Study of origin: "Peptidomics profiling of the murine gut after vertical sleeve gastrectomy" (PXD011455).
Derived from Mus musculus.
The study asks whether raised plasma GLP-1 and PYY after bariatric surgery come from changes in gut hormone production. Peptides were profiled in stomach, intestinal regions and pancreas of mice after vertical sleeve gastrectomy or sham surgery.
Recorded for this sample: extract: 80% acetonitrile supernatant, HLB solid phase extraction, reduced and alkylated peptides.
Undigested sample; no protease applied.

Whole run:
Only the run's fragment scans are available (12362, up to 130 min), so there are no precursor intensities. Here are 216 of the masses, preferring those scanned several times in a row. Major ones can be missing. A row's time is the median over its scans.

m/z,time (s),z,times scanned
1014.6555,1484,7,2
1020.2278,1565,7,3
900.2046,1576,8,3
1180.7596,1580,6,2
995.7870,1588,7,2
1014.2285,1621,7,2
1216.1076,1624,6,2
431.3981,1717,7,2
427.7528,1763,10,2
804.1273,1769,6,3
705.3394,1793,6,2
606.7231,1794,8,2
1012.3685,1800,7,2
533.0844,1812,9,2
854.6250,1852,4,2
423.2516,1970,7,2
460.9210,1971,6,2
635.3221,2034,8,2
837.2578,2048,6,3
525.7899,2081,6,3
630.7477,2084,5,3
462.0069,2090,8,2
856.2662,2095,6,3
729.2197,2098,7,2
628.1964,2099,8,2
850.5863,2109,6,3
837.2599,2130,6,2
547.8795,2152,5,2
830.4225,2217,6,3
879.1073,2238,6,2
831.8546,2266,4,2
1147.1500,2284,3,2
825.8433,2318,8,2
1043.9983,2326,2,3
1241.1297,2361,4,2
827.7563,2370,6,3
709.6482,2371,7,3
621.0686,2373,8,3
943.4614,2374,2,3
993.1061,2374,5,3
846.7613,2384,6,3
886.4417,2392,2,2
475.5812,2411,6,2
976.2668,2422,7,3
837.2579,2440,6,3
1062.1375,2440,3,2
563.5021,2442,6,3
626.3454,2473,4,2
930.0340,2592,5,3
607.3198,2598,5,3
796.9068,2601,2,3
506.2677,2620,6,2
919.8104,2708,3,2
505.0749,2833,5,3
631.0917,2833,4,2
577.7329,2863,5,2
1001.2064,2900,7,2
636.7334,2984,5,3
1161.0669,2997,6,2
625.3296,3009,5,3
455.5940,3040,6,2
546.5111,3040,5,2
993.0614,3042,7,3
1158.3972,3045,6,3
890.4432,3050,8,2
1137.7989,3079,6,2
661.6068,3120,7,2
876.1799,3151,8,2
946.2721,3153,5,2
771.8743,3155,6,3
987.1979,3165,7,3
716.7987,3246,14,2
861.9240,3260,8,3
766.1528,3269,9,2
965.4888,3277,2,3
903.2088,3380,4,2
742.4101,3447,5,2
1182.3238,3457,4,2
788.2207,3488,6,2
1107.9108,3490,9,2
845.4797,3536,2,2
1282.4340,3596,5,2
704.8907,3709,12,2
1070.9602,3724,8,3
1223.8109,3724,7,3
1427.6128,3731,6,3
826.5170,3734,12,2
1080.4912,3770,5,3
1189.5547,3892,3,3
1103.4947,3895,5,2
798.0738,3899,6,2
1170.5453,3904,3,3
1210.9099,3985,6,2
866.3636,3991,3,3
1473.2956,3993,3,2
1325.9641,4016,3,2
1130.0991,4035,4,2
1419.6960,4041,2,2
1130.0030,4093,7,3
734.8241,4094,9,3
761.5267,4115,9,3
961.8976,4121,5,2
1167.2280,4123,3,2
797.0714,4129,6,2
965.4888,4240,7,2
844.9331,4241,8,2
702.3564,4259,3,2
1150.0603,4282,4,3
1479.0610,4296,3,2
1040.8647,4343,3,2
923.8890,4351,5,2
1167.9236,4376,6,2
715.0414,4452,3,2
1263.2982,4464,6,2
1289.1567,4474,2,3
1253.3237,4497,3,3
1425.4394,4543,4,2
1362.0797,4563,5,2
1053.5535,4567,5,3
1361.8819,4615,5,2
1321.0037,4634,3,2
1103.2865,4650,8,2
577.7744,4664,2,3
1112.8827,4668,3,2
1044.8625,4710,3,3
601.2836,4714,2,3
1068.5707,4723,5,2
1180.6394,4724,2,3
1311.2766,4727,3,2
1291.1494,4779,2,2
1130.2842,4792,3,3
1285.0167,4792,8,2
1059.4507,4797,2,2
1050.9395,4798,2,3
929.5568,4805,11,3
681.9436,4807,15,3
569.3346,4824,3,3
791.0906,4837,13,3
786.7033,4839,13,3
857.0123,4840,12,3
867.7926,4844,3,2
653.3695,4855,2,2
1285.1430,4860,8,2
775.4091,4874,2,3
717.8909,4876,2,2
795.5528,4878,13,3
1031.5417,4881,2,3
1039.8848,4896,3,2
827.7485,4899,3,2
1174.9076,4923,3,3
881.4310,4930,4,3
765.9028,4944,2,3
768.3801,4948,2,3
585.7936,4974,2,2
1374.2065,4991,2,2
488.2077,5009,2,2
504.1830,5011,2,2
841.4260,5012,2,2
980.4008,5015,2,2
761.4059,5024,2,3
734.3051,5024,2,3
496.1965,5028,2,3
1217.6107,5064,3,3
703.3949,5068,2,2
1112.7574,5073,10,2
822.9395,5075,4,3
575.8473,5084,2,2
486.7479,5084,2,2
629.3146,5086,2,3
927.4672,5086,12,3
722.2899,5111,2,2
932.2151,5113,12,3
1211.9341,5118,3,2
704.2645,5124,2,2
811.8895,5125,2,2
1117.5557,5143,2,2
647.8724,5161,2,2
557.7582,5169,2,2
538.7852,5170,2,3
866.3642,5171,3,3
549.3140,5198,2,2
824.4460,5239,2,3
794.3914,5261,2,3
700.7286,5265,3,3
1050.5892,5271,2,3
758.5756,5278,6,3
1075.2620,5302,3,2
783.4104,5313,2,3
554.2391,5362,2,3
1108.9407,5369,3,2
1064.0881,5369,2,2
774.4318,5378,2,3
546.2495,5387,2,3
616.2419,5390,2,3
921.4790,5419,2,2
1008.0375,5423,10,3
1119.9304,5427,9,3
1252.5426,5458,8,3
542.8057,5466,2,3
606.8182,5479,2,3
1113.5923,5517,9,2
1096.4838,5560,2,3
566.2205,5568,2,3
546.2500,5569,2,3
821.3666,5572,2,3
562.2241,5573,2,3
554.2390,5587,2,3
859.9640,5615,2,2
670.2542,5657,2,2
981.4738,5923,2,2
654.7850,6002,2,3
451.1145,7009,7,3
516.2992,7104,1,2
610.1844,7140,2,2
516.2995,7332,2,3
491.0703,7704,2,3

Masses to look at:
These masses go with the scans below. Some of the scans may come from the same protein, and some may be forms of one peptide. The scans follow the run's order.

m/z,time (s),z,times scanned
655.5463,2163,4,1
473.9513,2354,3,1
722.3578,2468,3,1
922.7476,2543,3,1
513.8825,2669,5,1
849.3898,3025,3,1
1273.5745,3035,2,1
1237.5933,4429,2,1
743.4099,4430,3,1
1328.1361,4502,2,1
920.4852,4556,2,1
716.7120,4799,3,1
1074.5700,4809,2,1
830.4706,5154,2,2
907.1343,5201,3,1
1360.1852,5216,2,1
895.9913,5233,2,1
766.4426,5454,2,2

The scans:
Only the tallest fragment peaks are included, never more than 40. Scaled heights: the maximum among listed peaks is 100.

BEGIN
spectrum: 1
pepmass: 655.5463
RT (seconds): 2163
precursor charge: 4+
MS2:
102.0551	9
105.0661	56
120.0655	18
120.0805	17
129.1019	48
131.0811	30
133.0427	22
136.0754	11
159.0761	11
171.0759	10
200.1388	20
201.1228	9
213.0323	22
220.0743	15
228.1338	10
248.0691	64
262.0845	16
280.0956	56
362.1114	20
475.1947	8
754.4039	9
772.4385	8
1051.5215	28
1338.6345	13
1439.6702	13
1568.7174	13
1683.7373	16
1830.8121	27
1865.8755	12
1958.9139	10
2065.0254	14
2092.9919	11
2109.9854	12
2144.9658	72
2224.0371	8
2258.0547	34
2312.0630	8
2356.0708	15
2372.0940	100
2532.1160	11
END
ID: SC[Carbamidomethyl]NLGEKFDETTADGRKTETVC[Carbamidomethyl]T
Estimated probability: 99%
Protein: Fatty acid-binding protein 5 (Fabp5, Q05816)
Annotated peaks:
| m/z | ion |
|---|---|
| 2372.0940 | y(21) |
| 2144.9658 | y(19) |
| 248.0691 | b(2) |
| 280.0956 | y(2) |
| 2258.0547 | y(20) |
| 1051.5215 | y(9) |
| 1830.8121 | y(16) |
| 133.0427 | Imm-C(cam) |
| 362.1114 | b(3) |
| 200.1388 | internal NL-CO |
| 120.0655 | y(1) |
| 120.0805 | Imm-F |
| 1683.7373 | y(15) |
| 262.0845 | y(2)-H2O |
| 220.0743 | a(2) |
| 1439.6702 | y(13) |
| 1568.7174 | y(14) |
| 1338.6345 | y(12) |
| 2532.1160 | y(22) |
| 1958.9139 | y(17) |
| 228.1338 | internal NL |
| 201.1228 | internal TV |
| 102.0551 | y(1)-H2O |
| 475.1947 | b(4) |

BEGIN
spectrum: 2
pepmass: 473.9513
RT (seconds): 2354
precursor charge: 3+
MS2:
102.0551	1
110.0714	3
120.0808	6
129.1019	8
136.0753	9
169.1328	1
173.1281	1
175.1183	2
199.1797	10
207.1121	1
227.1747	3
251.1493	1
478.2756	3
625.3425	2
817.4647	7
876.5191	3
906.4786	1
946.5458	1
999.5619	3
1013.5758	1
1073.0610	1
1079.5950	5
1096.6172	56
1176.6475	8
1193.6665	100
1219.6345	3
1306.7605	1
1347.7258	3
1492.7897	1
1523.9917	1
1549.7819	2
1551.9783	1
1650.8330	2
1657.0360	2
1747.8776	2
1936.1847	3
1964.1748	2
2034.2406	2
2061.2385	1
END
ID: LLPPAREQLNLR
Estimated probability: 90%
Protein: Immunoglobulin heavy constant mu (Ighm, P01872)
Annotated peaks:
| m/z | ion |
|---|---|
| 1193.6665 | y(10) |
| 1096.6172 | y(9) |
| 199.1797 | a(2) |
| 1176.6475 | y(10)-NH3 |
| 1079.5950 | y(9)-NH3 |
| 999.5619 | y(8) |
| 227.1747 | b(2) |
| 175.1183 | y(1) |
| 1306.7605 | y(11) |
| 102.0551 | Imm-E |

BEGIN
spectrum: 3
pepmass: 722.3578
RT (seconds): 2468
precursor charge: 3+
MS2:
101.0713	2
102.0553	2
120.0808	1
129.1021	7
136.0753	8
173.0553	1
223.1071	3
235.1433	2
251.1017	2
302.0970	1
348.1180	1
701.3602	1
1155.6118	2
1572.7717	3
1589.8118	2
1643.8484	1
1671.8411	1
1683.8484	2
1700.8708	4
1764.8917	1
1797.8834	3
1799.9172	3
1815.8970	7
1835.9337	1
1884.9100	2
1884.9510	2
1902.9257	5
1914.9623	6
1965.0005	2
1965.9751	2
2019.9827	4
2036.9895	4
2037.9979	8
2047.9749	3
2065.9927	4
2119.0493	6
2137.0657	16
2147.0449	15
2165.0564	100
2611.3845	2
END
ID: TTFKDPRPGFESGTKQGSPGA
Estimated probability: 50%
Runners-up: KKEKC[Carbamidomethyl]QDASLYPLVEMEP (prob. 5%)
Protein: NEDD4-like E3 ubiquitin-protein ligase WWP2 (Wwp2, Q9DBH0), if the peptide is right
Annotated peaks (first sequence):
| m/z | ion |
|---|---|
| 2165.0564 | precursor |
| 1815.8970 | y(18) |
| 1797.8834 | y(18)-H2O |
| 1572.7717 | y(16) |
| 102.0553 | Imm-E |
| 101.0713 | Imm-Q |
| 120.0808 | Imm-F |

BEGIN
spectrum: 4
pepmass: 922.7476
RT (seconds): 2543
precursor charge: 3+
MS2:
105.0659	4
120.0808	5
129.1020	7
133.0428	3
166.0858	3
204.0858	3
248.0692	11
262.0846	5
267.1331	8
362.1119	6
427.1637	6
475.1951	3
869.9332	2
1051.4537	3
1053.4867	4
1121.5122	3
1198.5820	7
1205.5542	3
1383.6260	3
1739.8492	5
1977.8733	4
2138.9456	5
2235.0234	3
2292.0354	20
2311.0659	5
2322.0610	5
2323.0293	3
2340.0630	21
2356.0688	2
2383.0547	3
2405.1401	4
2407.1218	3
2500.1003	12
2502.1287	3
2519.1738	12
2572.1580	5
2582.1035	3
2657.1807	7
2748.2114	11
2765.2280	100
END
Compared with scan 1, the neutral mass is about 147.06 Da heavier. Recurring here: scan 1's b(2), b(3) and b(4). Shifted by that mass: scan 1's y(1) to 267.1331 (y(2) here), y(2) to 427.1637 (y(3) here), y(9) to 1198.5820 (y(10) here), y(16) to 1977.8733 (y(17) here), y(19) to 2292.0354 (y(20) here).
ID: SC[Carbamidomethyl]NLGEKFDETTADGRKTETVC[Carbamidomethyl]TF
Estimated probability: 90%
Protein: Fatty acid-binding protein 5 (Fabp5, Q05816)
Annotated peaks:
| m/z | ion |
|---|---|
| 2340.0630 | b(21) |
| 2292.0354 | y(20) |
| 2500.1003 | b(22) |
| 2519.1738 | y(22) |
| 248.0692 | b(2) |
| 267.1331 | y(2) |
| 1198.5820 | y(10) |
| 427.1637 | y(3) |
| 362.1119 | b(3) |
| 120.0808 | Imm-F |
| 262.0846 | internal C[Carbamidomethyl]T |
| 2322.0610 | b(21)-H2O |
| 2405.1401 | y(21) |
| 1053.4867 | y(18)^2 |
| 1977.8733 | y(17) |
| 475.1951 | b(4) |
| 1383.6260 | precursor^2 |
| 2235.0234 | y(19) |
| 2502.1287 | y(22)-NH3 |
| 133.0428 | Imm-C(cam) |
| 1051.4537 | b(9) |
| 166.0858 | y(1) |
| 2323.0293 | b(21)-NH3 |

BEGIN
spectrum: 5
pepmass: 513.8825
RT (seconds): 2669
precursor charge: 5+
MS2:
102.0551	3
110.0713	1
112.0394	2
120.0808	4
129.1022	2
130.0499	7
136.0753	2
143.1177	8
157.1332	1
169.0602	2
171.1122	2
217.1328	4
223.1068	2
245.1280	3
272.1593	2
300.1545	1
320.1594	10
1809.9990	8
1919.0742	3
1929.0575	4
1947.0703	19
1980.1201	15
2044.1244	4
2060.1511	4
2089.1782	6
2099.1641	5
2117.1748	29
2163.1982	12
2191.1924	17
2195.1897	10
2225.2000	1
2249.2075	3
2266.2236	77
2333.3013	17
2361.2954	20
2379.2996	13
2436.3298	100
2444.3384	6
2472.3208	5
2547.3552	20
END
ID: [Acetyl]-SGIALSRLAQERKAWRKDHPFG
Estimated probability: 90%
Protein: SUMO-conjugating enzyme UBC9 (Ube2i, P63280)
Annotated peaks:
| m/z | ion |
|---|---|
| 2436.3298 | y(21) |
| 2266.2236 | y(19) |
| 2361.2954 | y(20)-H2O |
| 2379.2996 | y(20) |
| 2195.1897 | y(18) |
| 320.1594 | y(3) |
| 143.1177 | internal GI-CO |
| 130.0499 | b(1) |
| 2472.3208 | b(21)-H2O |
| 217.1328 | internal PF-CO |
| 120.0808 | Imm-F |
| 245.1280 | internal PF |
| 102.0551 | a(1) |
| 2249.2075 | y(19)-NH3 |
| 223.1068 | y(2) |
| 272.1593 | a(3) |
| 169.0602 | b(2)-H2O |
| 171.1122 | internal GI |
| 300.1545 | b(3) |
| 110.0713 | Imm-H |

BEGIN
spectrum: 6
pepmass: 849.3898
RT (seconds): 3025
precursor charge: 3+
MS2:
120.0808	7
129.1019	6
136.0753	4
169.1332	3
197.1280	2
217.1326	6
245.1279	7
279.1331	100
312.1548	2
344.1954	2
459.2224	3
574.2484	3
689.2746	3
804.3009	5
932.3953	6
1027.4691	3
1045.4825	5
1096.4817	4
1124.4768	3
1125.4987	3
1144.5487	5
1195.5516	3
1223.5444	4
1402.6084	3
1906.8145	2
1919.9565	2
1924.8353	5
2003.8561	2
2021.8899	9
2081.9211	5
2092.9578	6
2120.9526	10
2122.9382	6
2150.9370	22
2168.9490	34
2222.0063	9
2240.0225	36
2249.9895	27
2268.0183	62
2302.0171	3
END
ID: FPVDDDDKIVGGYTC[Carbamidomethyl]RENSVPY
Estimated probability: 99%
Protein: Trypsin-4 (Try4, Q9R0T7)
Annotated peaks:
| m/z | ion |
|---|---|
| 279.1331 | y(2) |
| 2268.0183 | b(20) |
| 2240.0225 | a(20) |
| 2168.9490 | b(19) |
| 2249.9895 | b(20)-H2O |
| 2150.9370 | b(19)-H2O |
| 245.1279 | b(2) |
| 120.0808 | Imm-F |
| 217.1326 | a(2) |
| 932.3953 | b(8) |
| 804.3009 | b(7) |
| 1045.4825 | b(9) |
| 1144.5487 | b(10) |
| 2081.9211 | b(18) |
| 136.0753 | Imm-Y |
| 1402.6084 | y(12) |
| 689.2746 | b(6) |
| 1027.4691 | b(9)-H2O |
| 459.2224 | b(4) |
| 1125.4987 | y(9) |
| 2302.0171 | y(20) |
| 169.1332 | internal PV-CO |
| 574.2484 | b(5) |
| 344.1954 | b(3) |
| 197.1280 | internal PV |
| 312.1548 | internal PVD |

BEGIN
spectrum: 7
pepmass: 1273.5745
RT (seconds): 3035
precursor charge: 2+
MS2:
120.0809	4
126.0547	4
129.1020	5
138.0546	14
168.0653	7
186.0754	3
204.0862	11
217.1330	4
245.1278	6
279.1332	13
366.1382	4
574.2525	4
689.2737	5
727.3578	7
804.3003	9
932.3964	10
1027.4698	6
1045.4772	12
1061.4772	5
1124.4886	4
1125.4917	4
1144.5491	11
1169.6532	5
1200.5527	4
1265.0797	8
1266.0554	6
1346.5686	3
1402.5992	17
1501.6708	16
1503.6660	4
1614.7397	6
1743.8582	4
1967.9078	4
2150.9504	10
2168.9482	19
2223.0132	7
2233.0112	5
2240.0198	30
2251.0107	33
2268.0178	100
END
Same neutral mass as scan 6, at another charge and at about the same time. The peaks in common include scan 6's b(8), b(9), b(10), b(19), b(20), y(2), y(9) and y(12).
ID: FPVDDDDKIVGGYTC[Carbamidomethyl]RENSVPY
Estimated probability: 99%
Protein: Trypsin-4 (Try4, Q9R0T7)
Annotated peaks:
| m/z | ion |
|---|---|
| 2268.0178 | b(20) |
| 2240.0198 | a(20) |
| 2168.9482 | b(19) |
| 1402.5992 | y(12) |
| 1501.6708 | y(13) |
| 279.1332 | y(2) |
| 1045.4772 | b(9) |
| 1144.5491 | b(10) |
| 932.3964 | b(8) |
| 2150.9504 | b(19)-H2O |
| 804.3003 | b(7) |
| 1027.4698 | b(9)-H2O |
| 1614.7397 | y(14) |
| 245.1278 | b(2) |
| 689.2737 | b(6) |
| 217.1330 | a(2) |
| 1125.4917 | y(9) |
| 574.2525 | b(5) |
| 120.0809 | Imm-F |

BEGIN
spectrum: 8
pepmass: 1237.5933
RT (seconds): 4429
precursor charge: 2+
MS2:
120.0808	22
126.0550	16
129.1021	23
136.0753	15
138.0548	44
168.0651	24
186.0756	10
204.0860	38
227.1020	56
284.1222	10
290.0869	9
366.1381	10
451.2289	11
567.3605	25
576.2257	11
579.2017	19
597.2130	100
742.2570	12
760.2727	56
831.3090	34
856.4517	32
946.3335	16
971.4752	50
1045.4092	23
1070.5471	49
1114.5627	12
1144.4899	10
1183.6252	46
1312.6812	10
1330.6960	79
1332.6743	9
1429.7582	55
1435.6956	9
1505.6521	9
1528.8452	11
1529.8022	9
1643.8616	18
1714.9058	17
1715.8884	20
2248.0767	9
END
ID: [Gln->pyro-Glu]-QDSGPEYADVVFLVDSSDHLGLK
Estimated probability: 99%
Protein: Collagen alpha-6(VI) chain (Col6a6, Q8C6K9)
Annotated peaks:
| m/z | ion |
|---|---|
| 597.2130 | b(6) |
| 1330.6960 | y(12) |
| 227.1020 | internal PE |
| 760.2727 | b(7) |
| 1429.7582 | y(13) |
| 971.4752 | y(9) |
| 1070.5471 | y(10) |
| 1183.6252 | y(11) |
| 831.3090 | b(8) |
| 856.4517 | y(8) |
| 567.3605 | y(5) |
| 1045.4092 | b(10) |
| 129.1021 | y(1)-H2O |
| 120.0808 | Imm-F |
| 579.2017 | b(6)-H2O |
| 1643.8616 | y(15) |
| 1714.9058 | y(16) |
| 946.3335 | b(9) |
| 136.0753 | Imm-Y |
| 742.2570 | b(7)-H2O |
| 1528.8452 | y(14) |
| 576.2257 | internal PEYAD |
| 1144.4899 | b(11) |
| 284.1222 | internal GPE |
| 1312.6812 | y(12)-H2O |
| 2248.0767 | y(21) |

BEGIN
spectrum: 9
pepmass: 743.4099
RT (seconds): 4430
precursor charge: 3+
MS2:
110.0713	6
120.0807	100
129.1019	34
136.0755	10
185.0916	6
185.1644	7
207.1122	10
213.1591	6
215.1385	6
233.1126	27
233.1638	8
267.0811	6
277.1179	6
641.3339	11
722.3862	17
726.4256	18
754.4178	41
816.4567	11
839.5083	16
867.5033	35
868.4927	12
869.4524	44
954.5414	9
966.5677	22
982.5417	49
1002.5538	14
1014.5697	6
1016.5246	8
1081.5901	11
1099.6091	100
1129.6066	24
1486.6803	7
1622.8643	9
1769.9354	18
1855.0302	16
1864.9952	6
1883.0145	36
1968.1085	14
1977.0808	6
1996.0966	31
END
ID: LFKGFFELFPSVSRNLLVD
Estimated probability: 90%
Protein: Aspartyl aminopeptidase (Dnpep, Q9Z2W0)
Annotated peaks:
| m/z | ion |
|---|---|
| 120.0807 | Imm-F |
| 1099.6091 | y(10) |
| 982.5417 | b(8) |
| 869.4524 | b(7) |
| 1883.0145 | b(16) |
| 1996.0966 | b(17) |
| 233.1126 | y(2) |
| 1129.6066 | b(9) |
| 1769.9354 | b(15) |
| 1855.0302 | a(16) |
| 1968.1085 | a(17) |
| 1002.5538 | y(9) |
| 641.3339 | internal PSVSRN |
| 816.4567 | y(7) |
| 1081.5901 | y(10)-H2O |
| 954.5414 | a(8) |
| 233.1638 | a(2) |
| 185.1644 | internal LV-CO |
| 213.1591 | internal LV |
| 277.1179 | internal FE |
| 1864.9952 | b(16)-H2O |
| 185.0916 | internal PS |

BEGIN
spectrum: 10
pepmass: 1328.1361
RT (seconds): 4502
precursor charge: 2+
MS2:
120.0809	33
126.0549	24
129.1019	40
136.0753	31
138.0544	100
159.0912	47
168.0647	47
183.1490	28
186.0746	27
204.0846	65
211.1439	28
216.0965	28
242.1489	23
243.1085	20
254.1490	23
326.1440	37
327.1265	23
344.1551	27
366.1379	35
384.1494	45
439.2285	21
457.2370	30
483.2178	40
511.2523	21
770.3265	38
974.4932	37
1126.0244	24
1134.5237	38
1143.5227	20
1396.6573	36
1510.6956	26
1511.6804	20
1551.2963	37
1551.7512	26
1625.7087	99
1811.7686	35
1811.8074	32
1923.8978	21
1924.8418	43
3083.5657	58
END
ID: DNPGVYTKVC[Carbamidomethyl]NYVDWIQNTIAAN
Estimated probability: 90%
Protein: Trypsin-4 (Try4, Q9R0T7)
Annotated peaks:
| m/z | ion |
|---|---|
| 1625.7087 | b(14) |
| 159.0912 | Imm-W |
| 384.1494 | b(4) |
| 483.2178 | b(5) |
| 1134.5237 | b(10) |
| 326.1440 | internal QNT-H2O |
| 974.4932 | b(9) |
| 366.1379 | b(4)-H2O |
| 1811.8074 | b(15) |
| 136.0753 | Imm-Y |
| 457.2370 | internal IQNT |
| 344.1551 | internal QNT |
| 1510.6956 | b(13) |
| 254.1490 | internal PGV |
| 327.1265 | b(3) |

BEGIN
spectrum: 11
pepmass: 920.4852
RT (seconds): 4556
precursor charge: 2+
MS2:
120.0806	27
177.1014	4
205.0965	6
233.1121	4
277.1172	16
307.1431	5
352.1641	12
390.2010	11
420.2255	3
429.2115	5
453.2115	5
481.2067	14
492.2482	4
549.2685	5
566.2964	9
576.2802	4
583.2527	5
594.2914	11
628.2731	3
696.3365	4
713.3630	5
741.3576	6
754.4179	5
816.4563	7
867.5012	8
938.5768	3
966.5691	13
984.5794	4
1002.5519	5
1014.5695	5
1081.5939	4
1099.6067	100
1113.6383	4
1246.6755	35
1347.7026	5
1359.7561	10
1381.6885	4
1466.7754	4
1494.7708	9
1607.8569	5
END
Against scan 9, this peptide measures about 388.25 Da lighter. Shared peaks include scan 9's y(2), y(7), y(9) and y(10). Shifted by that mass: scan 9's b(7) to 481.2067 (b(4) here), b(8) to 594.2914 (b(5) here), b(9) to 741.3576 (b(6) here), b(15) to 1381.6885 (b(12) here), b(16) to 1494.7708 (b(13) here).
ID: GFFELFPSVSRNLLVD
Estimated probability: 99%
Protein: Aspartyl aminopeptidase (Dnpep, Q9Z2W0)
Annotated peaks:
| m/z | ion |
|---|---|
| 1099.6067 | y(10) |
| 1246.6755 | y(11) |
| 120.0806 | Imm-F |
| 277.1172 | internal FE |
| 481.2067 | b(4) |
| 352.1641 | b(3) |
| 594.2914 | b(5) |
| 390.2010 | internal FEL |
| 1359.7561 | y(12) |
| 1494.7708 | b(13) |
| 566.2964 | a(5) |
| 816.4563 | y(7) |
| 741.3576 | b(6) |
| 205.0965 | b(2) |
| 1607.8569 | b(14) |
| 1002.5519 | y(9) |
| 713.3630 | a(6) |
| 453.2115 | a(4) |
| 233.1121 | y(2) |
| 1081.5939 | y(10)-H2O |
| 1381.6885 | b(12) |
| 576.2802 | b(5)-H2O |
| 1466.7754 | a(13) |
| 177.1014 | a(2) |

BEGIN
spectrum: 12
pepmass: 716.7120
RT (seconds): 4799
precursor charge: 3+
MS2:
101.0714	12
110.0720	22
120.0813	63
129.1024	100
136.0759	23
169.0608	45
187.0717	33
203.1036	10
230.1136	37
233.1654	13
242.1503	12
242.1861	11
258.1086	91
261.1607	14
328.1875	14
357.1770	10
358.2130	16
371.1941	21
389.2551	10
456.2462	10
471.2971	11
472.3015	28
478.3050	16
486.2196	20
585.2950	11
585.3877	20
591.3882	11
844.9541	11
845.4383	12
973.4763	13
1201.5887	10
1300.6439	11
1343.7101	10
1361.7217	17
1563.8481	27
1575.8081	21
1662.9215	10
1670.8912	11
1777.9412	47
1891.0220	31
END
ID: [Acetyl]-SGALDVLQMKEEDVLKFLA
Estimated probability: 90%
Protein: Small ribosomal subunit protein uS2 (Rpsa, P14206)
Annotated peaks:
| m/z | ion |
|---|---|
| 258.1086 | b(3) |
| 120.0813 | Imm-F |
| 1777.9412 | y(15) |
| 169.0608 | b(2)-H2O |
| 230.1136 | a(3) |
| 187.0717 | b(2) |
| 1891.0220 | y(16) |
| 1563.8481 | y(13) |
| 371.1941 | b(4) |
| 486.2196 | b(5) |
| 478.3050 | y(4) |
| 261.1607 | internal FL |
| 328.1875 | internal LDV |
| 233.1654 | internal FL-CO |
| 101.0714 | Imm-Q |
| 242.1503 | internal LQ |
| 242.1861 | internal LK |
| 585.2950 | b(6) |
| 591.3882 | y(5) |
| 389.2551 | internal LKF |
| 1662.9215 | y(14) |
| 357.1770 | internal GALD |
| 456.2462 | internal DVLQ |

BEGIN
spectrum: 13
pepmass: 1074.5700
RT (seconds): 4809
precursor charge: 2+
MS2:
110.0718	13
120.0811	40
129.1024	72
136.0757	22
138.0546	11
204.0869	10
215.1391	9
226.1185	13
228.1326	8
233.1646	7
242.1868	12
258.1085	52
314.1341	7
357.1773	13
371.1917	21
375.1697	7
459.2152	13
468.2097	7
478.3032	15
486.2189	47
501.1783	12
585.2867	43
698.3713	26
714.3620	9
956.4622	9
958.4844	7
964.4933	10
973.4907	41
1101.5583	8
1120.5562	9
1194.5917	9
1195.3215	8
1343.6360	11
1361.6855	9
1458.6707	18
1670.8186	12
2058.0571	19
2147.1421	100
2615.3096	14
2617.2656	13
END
The same neutral mass as scan 12, in a different charge state and at about the same time. The peaks in common include that scan's b(3), b(4), b(5), b(6) and y(4).
ID: [Acetyl]-SGALDVLQMKEEDVLKFLA
Estimated probability: 99%
Protein: Small ribosomal subunit protein uS2 (Rpsa, P14206)
Annotated peaks:
| m/z | ion |
|---|---|
| 258.1085 | b(3) |
| 486.2189 | b(5) |
| 585.2867 | b(6) |
| 973.4907 | b(17)^2 |
| 120.0811 | Imm-F |
| 698.3713 | b(7) |
| 371.1917 | b(4) |
| 1458.6707 | b(13) |
| 478.3032 | y(4) |
| 357.1773 | internal GALD |
| 1670.8186 | b(15) |
| 242.1868 | internal LK |
| 1343.6360 | b(12) |
| 964.4933 | b(17)-H2O^2 |
| 468.2097 | b(5)-H2O |

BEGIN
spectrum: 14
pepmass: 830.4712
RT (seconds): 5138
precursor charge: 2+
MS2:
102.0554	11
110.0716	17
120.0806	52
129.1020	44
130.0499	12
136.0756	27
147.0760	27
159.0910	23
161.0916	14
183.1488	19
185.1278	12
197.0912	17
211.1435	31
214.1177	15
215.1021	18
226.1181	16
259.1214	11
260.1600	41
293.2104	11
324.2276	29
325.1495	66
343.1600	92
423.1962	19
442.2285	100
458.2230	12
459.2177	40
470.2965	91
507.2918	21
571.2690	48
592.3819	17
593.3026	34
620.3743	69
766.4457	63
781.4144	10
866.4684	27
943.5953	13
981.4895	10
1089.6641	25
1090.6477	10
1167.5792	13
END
ID: [Acetyl]-ATQVEPLLPAGAPLLQ
Estimated probability: 99%
Protein: La-related protein 1 (Larp1, Q6ZQ58)
Annotated peaks:
| m/z | ion |
|---|---|
| 442.2285 | b(4) |
| 343.1600 | b(3) |
| 470.2965 | y(4) |
| 325.1495 | b(3)-H2O |
| 766.4457 | y(8) |
| 571.2690 | b(5) |
| 260.1600 | y(2) |
| 211.1435 | internal PL |
| 324.2276 | internal PLL |
| 147.0760 | y(1) |
| 1089.6641 | y(11) |
| 507.2918 | internal PAGAPL |
| 183.1488 | internal PL-CO |
| 215.1021 | b(2) |
| 197.0912 | b(2)-H2O |
| 226.1181 | internal PAG |
| 130.0499 | y(1)-NH3 |
| 458.2230 | internal TQVE |
| 102.0554 | Imm-E |
| 781.4144 | b(7) |

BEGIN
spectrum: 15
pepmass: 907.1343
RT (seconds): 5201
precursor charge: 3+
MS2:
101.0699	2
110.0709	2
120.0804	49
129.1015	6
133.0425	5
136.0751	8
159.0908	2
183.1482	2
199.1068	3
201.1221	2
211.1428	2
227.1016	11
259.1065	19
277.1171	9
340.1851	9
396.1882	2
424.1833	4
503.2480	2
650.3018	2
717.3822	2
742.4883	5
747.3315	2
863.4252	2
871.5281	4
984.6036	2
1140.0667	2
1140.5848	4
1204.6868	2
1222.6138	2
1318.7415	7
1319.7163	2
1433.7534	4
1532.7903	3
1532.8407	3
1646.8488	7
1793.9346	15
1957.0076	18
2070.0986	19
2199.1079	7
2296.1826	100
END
ID: [Acetyl]-SFFPELYFNVDNGYLEGLVRGLK
Estimated probability: 99%
Protein: V-type proton ATPase subunit d 1 (Atp6v0d1, P51863)
Annotated peaks:
| m/z | ion |
|---|---|
| 2296.1826 | y(20) |
| 120.0804 | Imm-F |
| 2070.0986 | y(18) |
| 259.1065 | b(2)-H2O |
| 1957.0076 | y(17) |
| 1793.9346 | y(16) |
| 227.1016 | internal PE |
| 277.1171 | b(2) |
| 340.1851 | internal PEL |
| 136.0751 | Imm-Y |
| 1646.8488 | y(15) |
| 1318.7415 | y(12) |
| 2199.1079 | y(19) |
| 129.1015 | y(1)-H2O |
| 742.4883 | y(7) |
| 1433.7534 | y(13) |
| 871.5281 | y(8) |
| 424.1833 | b(3) |
| 199.1068 | internal PE-CO |
| 1532.8407 | y(14) |
| 396.1882 | a(3) |
| 717.3822 | y(13)^2 |
| 1204.6868 | y(11) |
| 503.2480 | internal PELY |
| 984.6036 | y(9) |
| 1140.0667 | y(20)-NH3^2 |

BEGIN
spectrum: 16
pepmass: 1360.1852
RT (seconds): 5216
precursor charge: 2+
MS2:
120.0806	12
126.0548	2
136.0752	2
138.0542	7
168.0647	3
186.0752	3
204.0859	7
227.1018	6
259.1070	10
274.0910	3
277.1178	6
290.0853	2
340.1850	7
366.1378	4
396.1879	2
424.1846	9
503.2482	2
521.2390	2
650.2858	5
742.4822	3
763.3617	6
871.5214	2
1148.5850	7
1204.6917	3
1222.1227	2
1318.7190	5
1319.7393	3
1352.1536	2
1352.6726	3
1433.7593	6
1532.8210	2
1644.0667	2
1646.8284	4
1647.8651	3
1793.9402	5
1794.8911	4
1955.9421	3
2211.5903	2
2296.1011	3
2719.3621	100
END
Same neutral mass as scan 15, in a different charge state and at about the same time. The peaks in common include scan 15's b(3), y(7), y(8), y(11), y(12), y(13), y(14) and y(16).
ID: [Acetyl]-SFFPELYFNVDNGYLEGLVRGLK
Estimated probability: 99%
Protein: V-type proton ATPase subunit d 1 (Atp6v0d1, P51863)
Annotated peaks:
| m/z | ion |
|---|---|
| 2719.3621 | precursor |
| 120.0806 | Imm-F |
| 259.1070 | b(2)-H2O |
| 424.1846 | b(3) |
| 340.1850 | internal PEL |
| 1148.5850 | y(20)^2 |
| 277.1178 | b(2) |
| 1433.7593 | y(13) |
| 763.3617 | b(6) |
| 1793.9402 | y(16) |
| 650.2858 | b(5) |
| 1318.7190 | y(12) |
| 1204.6917 | y(11) |
| 742.4822 | y(7) |
| 503.2482 | internal PELY |
| 521.2390 | b(4) |
| 1222.1227 | y(21)^2 |
| 396.1879 | a(3) |
| 871.5214 | y(8) |
| 136.0752 | Imm-Y |
| 1532.8210 | y(14) |

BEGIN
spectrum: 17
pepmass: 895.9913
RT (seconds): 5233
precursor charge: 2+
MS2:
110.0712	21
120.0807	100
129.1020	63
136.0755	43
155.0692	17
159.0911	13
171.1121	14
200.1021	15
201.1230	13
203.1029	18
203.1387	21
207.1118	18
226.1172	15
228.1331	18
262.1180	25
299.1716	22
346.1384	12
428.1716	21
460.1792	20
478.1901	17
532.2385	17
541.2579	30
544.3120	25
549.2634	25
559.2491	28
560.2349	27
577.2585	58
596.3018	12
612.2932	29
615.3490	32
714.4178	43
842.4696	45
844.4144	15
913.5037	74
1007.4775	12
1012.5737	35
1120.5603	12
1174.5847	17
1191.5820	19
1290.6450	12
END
ID: ESFNVPGLYIAVQAVLA
Estimated probability: 90%
Protein: Actin-related protein 3 (Actr3, Q99JY9) (or a close relative)
Annotated peaks:
| m/z | ion |
|---|---|
| 120.0807 | Imm-F |
| 577.2585 | b(5) |
| 136.0755 | Imm-Y |
| 615.3490 | internal PGLYIA |
| 559.2491 | b(5)-H2O |
| 560.2349 | b(5)-NH3 |
| 544.3120 | internal PGLYI |
| 549.2634 | a(5) |
| 299.1716 | internal AVQ |
| 203.1387 | y(2) |
| 460.1792 | b(4)-H2O |
| 478.1901 | b(4) |
| 844.4144 | b(8) |
| 1120.5603 | b(10) |
| 346.1384 | b(3)-H2O |
| 1007.4775 | b(9) |

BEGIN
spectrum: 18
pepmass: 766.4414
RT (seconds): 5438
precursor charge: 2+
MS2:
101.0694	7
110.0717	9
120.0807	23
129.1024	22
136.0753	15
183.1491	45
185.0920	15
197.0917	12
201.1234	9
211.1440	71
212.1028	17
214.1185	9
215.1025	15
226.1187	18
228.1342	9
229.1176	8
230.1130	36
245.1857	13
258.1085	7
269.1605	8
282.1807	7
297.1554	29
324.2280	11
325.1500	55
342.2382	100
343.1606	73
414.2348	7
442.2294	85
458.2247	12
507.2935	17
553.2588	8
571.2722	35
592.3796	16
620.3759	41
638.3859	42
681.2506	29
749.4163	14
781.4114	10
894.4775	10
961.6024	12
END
Against scan 14, this peptide measures about 128.06 Da lighter. Shared peaks include scan 14's b(2), b(3), b(4), b(5) and b(7). Shifted by that mass: scan 14's y(4) to 342.2382 (y(3) here), y(8) to 638.3859 (y(7) here), y(11) to 961.6024 (y(10) here).
ID: [Acetyl]-ATQVEPLLPAGAPLL
Estimated probability: 99%
Protein: La-related protein 1 (Larp1, Q6ZQ58)
Annotated peaks:
| m/z | ion |
|---|---|
| 342.2382 | y(3) |
| 442.2294 | b(4) |
| 343.1606 | b(3) |
| 211.1440 | internal PL |
| 325.1500 | b(3)-H2O |
| 183.1491 | internal PL-CO |
| 638.3859 | y(7) |
| 230.1130 | internal TQ |
| 571.2722 | b(5) |
| 297.1554 | internal PAGA |
| 226.1187 | internal PAG |
| 507.2935 | internal PAGAPL |
| 212.1028 | internal TQ-H2O |
| 215.1025 | b(2) |
| 245.1857 | y(2) |
| 458.2247 | internal TQVE |
| 961.6024 | y(10) |
| 197.0917 | b(2)-H2O |
| 324.2280 | y(3)-H2O |
| 781.4114 | b(7) |
| 228.1342 | internal QV |
| 201.1234 | internal VE-CO |
| 553.2588 | b(5)-H2O |
| 229.1176 | internal VE |
| 414.2348 | a(4) |
| 101.0694 | Imm-Q |
| 282.1807 | internal LPA |

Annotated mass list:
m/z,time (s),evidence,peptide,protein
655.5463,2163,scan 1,SC[Carbamidomethyl]NLGEKFDETTADGRKTETVC[Carbamidomethyl]T,Fabp5
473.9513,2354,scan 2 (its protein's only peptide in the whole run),LLPPAREQLNLR,Ighm (rests on one peptide)
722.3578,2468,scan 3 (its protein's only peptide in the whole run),TTFKDPRPGFESGTKQGSPGA (uncertain),"Wwp2, if the peptide is right (rests on one peptide)"
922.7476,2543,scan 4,SC[Carbamidomethyl]NLGEKFDETTADGRKTETVC[Carbamidomethyl]TF,Fabp5
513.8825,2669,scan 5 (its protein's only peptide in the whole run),[Acetyl]-SGIALSRLAQERKAWRKDHPFG,Ube2i (rests on one peptide)
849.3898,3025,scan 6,FPVDDDDKIVGGYTC[Carbamidomethyl]RENSVPY,Try4
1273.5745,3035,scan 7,FPVDDDDKIVGGYTC[Carbamidomethyl]RENSVPY,Try4
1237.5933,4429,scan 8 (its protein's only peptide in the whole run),[Gln->pyro-Glu]-QDSGPEYADVVFLVDSSDHLGLK,Col6a6 (rests on one peptide)
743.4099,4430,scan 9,LFKGFFELFPSVSRNLLVD,Dnpep
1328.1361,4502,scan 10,DNPGVYTKVC[Carbamidomethyl]NYVDWIQNTIAAN,Try4
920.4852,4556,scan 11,GFFELFPSVSRNLLVD,Dnpep
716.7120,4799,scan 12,[Acetyl]-SGALDVLQMKEEDVLKFLA,Rpsa
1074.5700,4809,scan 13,[Acetyl]-SGALDVLQMKEEDVLKFLA,Rpsa
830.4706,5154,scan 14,[Acetyl]-ATQVEPLLPAGAPLLQ,Larp1
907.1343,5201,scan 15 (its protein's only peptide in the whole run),[Acetyl]-SFFPELYFNVDNGYLEGLVRGLK,Atp6v0d1 (rests on one peptide)
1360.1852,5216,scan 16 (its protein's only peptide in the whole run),[Acetyl]-SFFPELYFNVDNGYLEGLVRGLK,Atp6v0d1 (rests on one peptide)
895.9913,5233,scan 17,ESFNVPGLYIAVQAVLA,Actr3 (or a close relative)
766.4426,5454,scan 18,[Acetyl]-ATQVEPLLPAGAPLL,Larp1

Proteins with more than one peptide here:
- Scans 1 and 4: 2 peptides of Fatty acid-binding protein 5 (Fabp5, Q05816). These scans cover residues 66-89 of its 135 residues.
- Scans 6, 7 and 10: 2 peptides of Trypsin-4 (Try4, Q9R0T7). These scans cover residues 16-37 and 224-246 of its 246 residues.
- Scans 9 and 11: 2 peptides of Aspartyl aminopeptidase (Dnpep, Q9Z2W0). These scans cover residues 455-473 of its 473 residues.
- Scans 14 and 18: 2 peptides of La-related protein 1 (Larp1, Q6ZQ58). These scans cover residues 2-17 of its 1072 residues.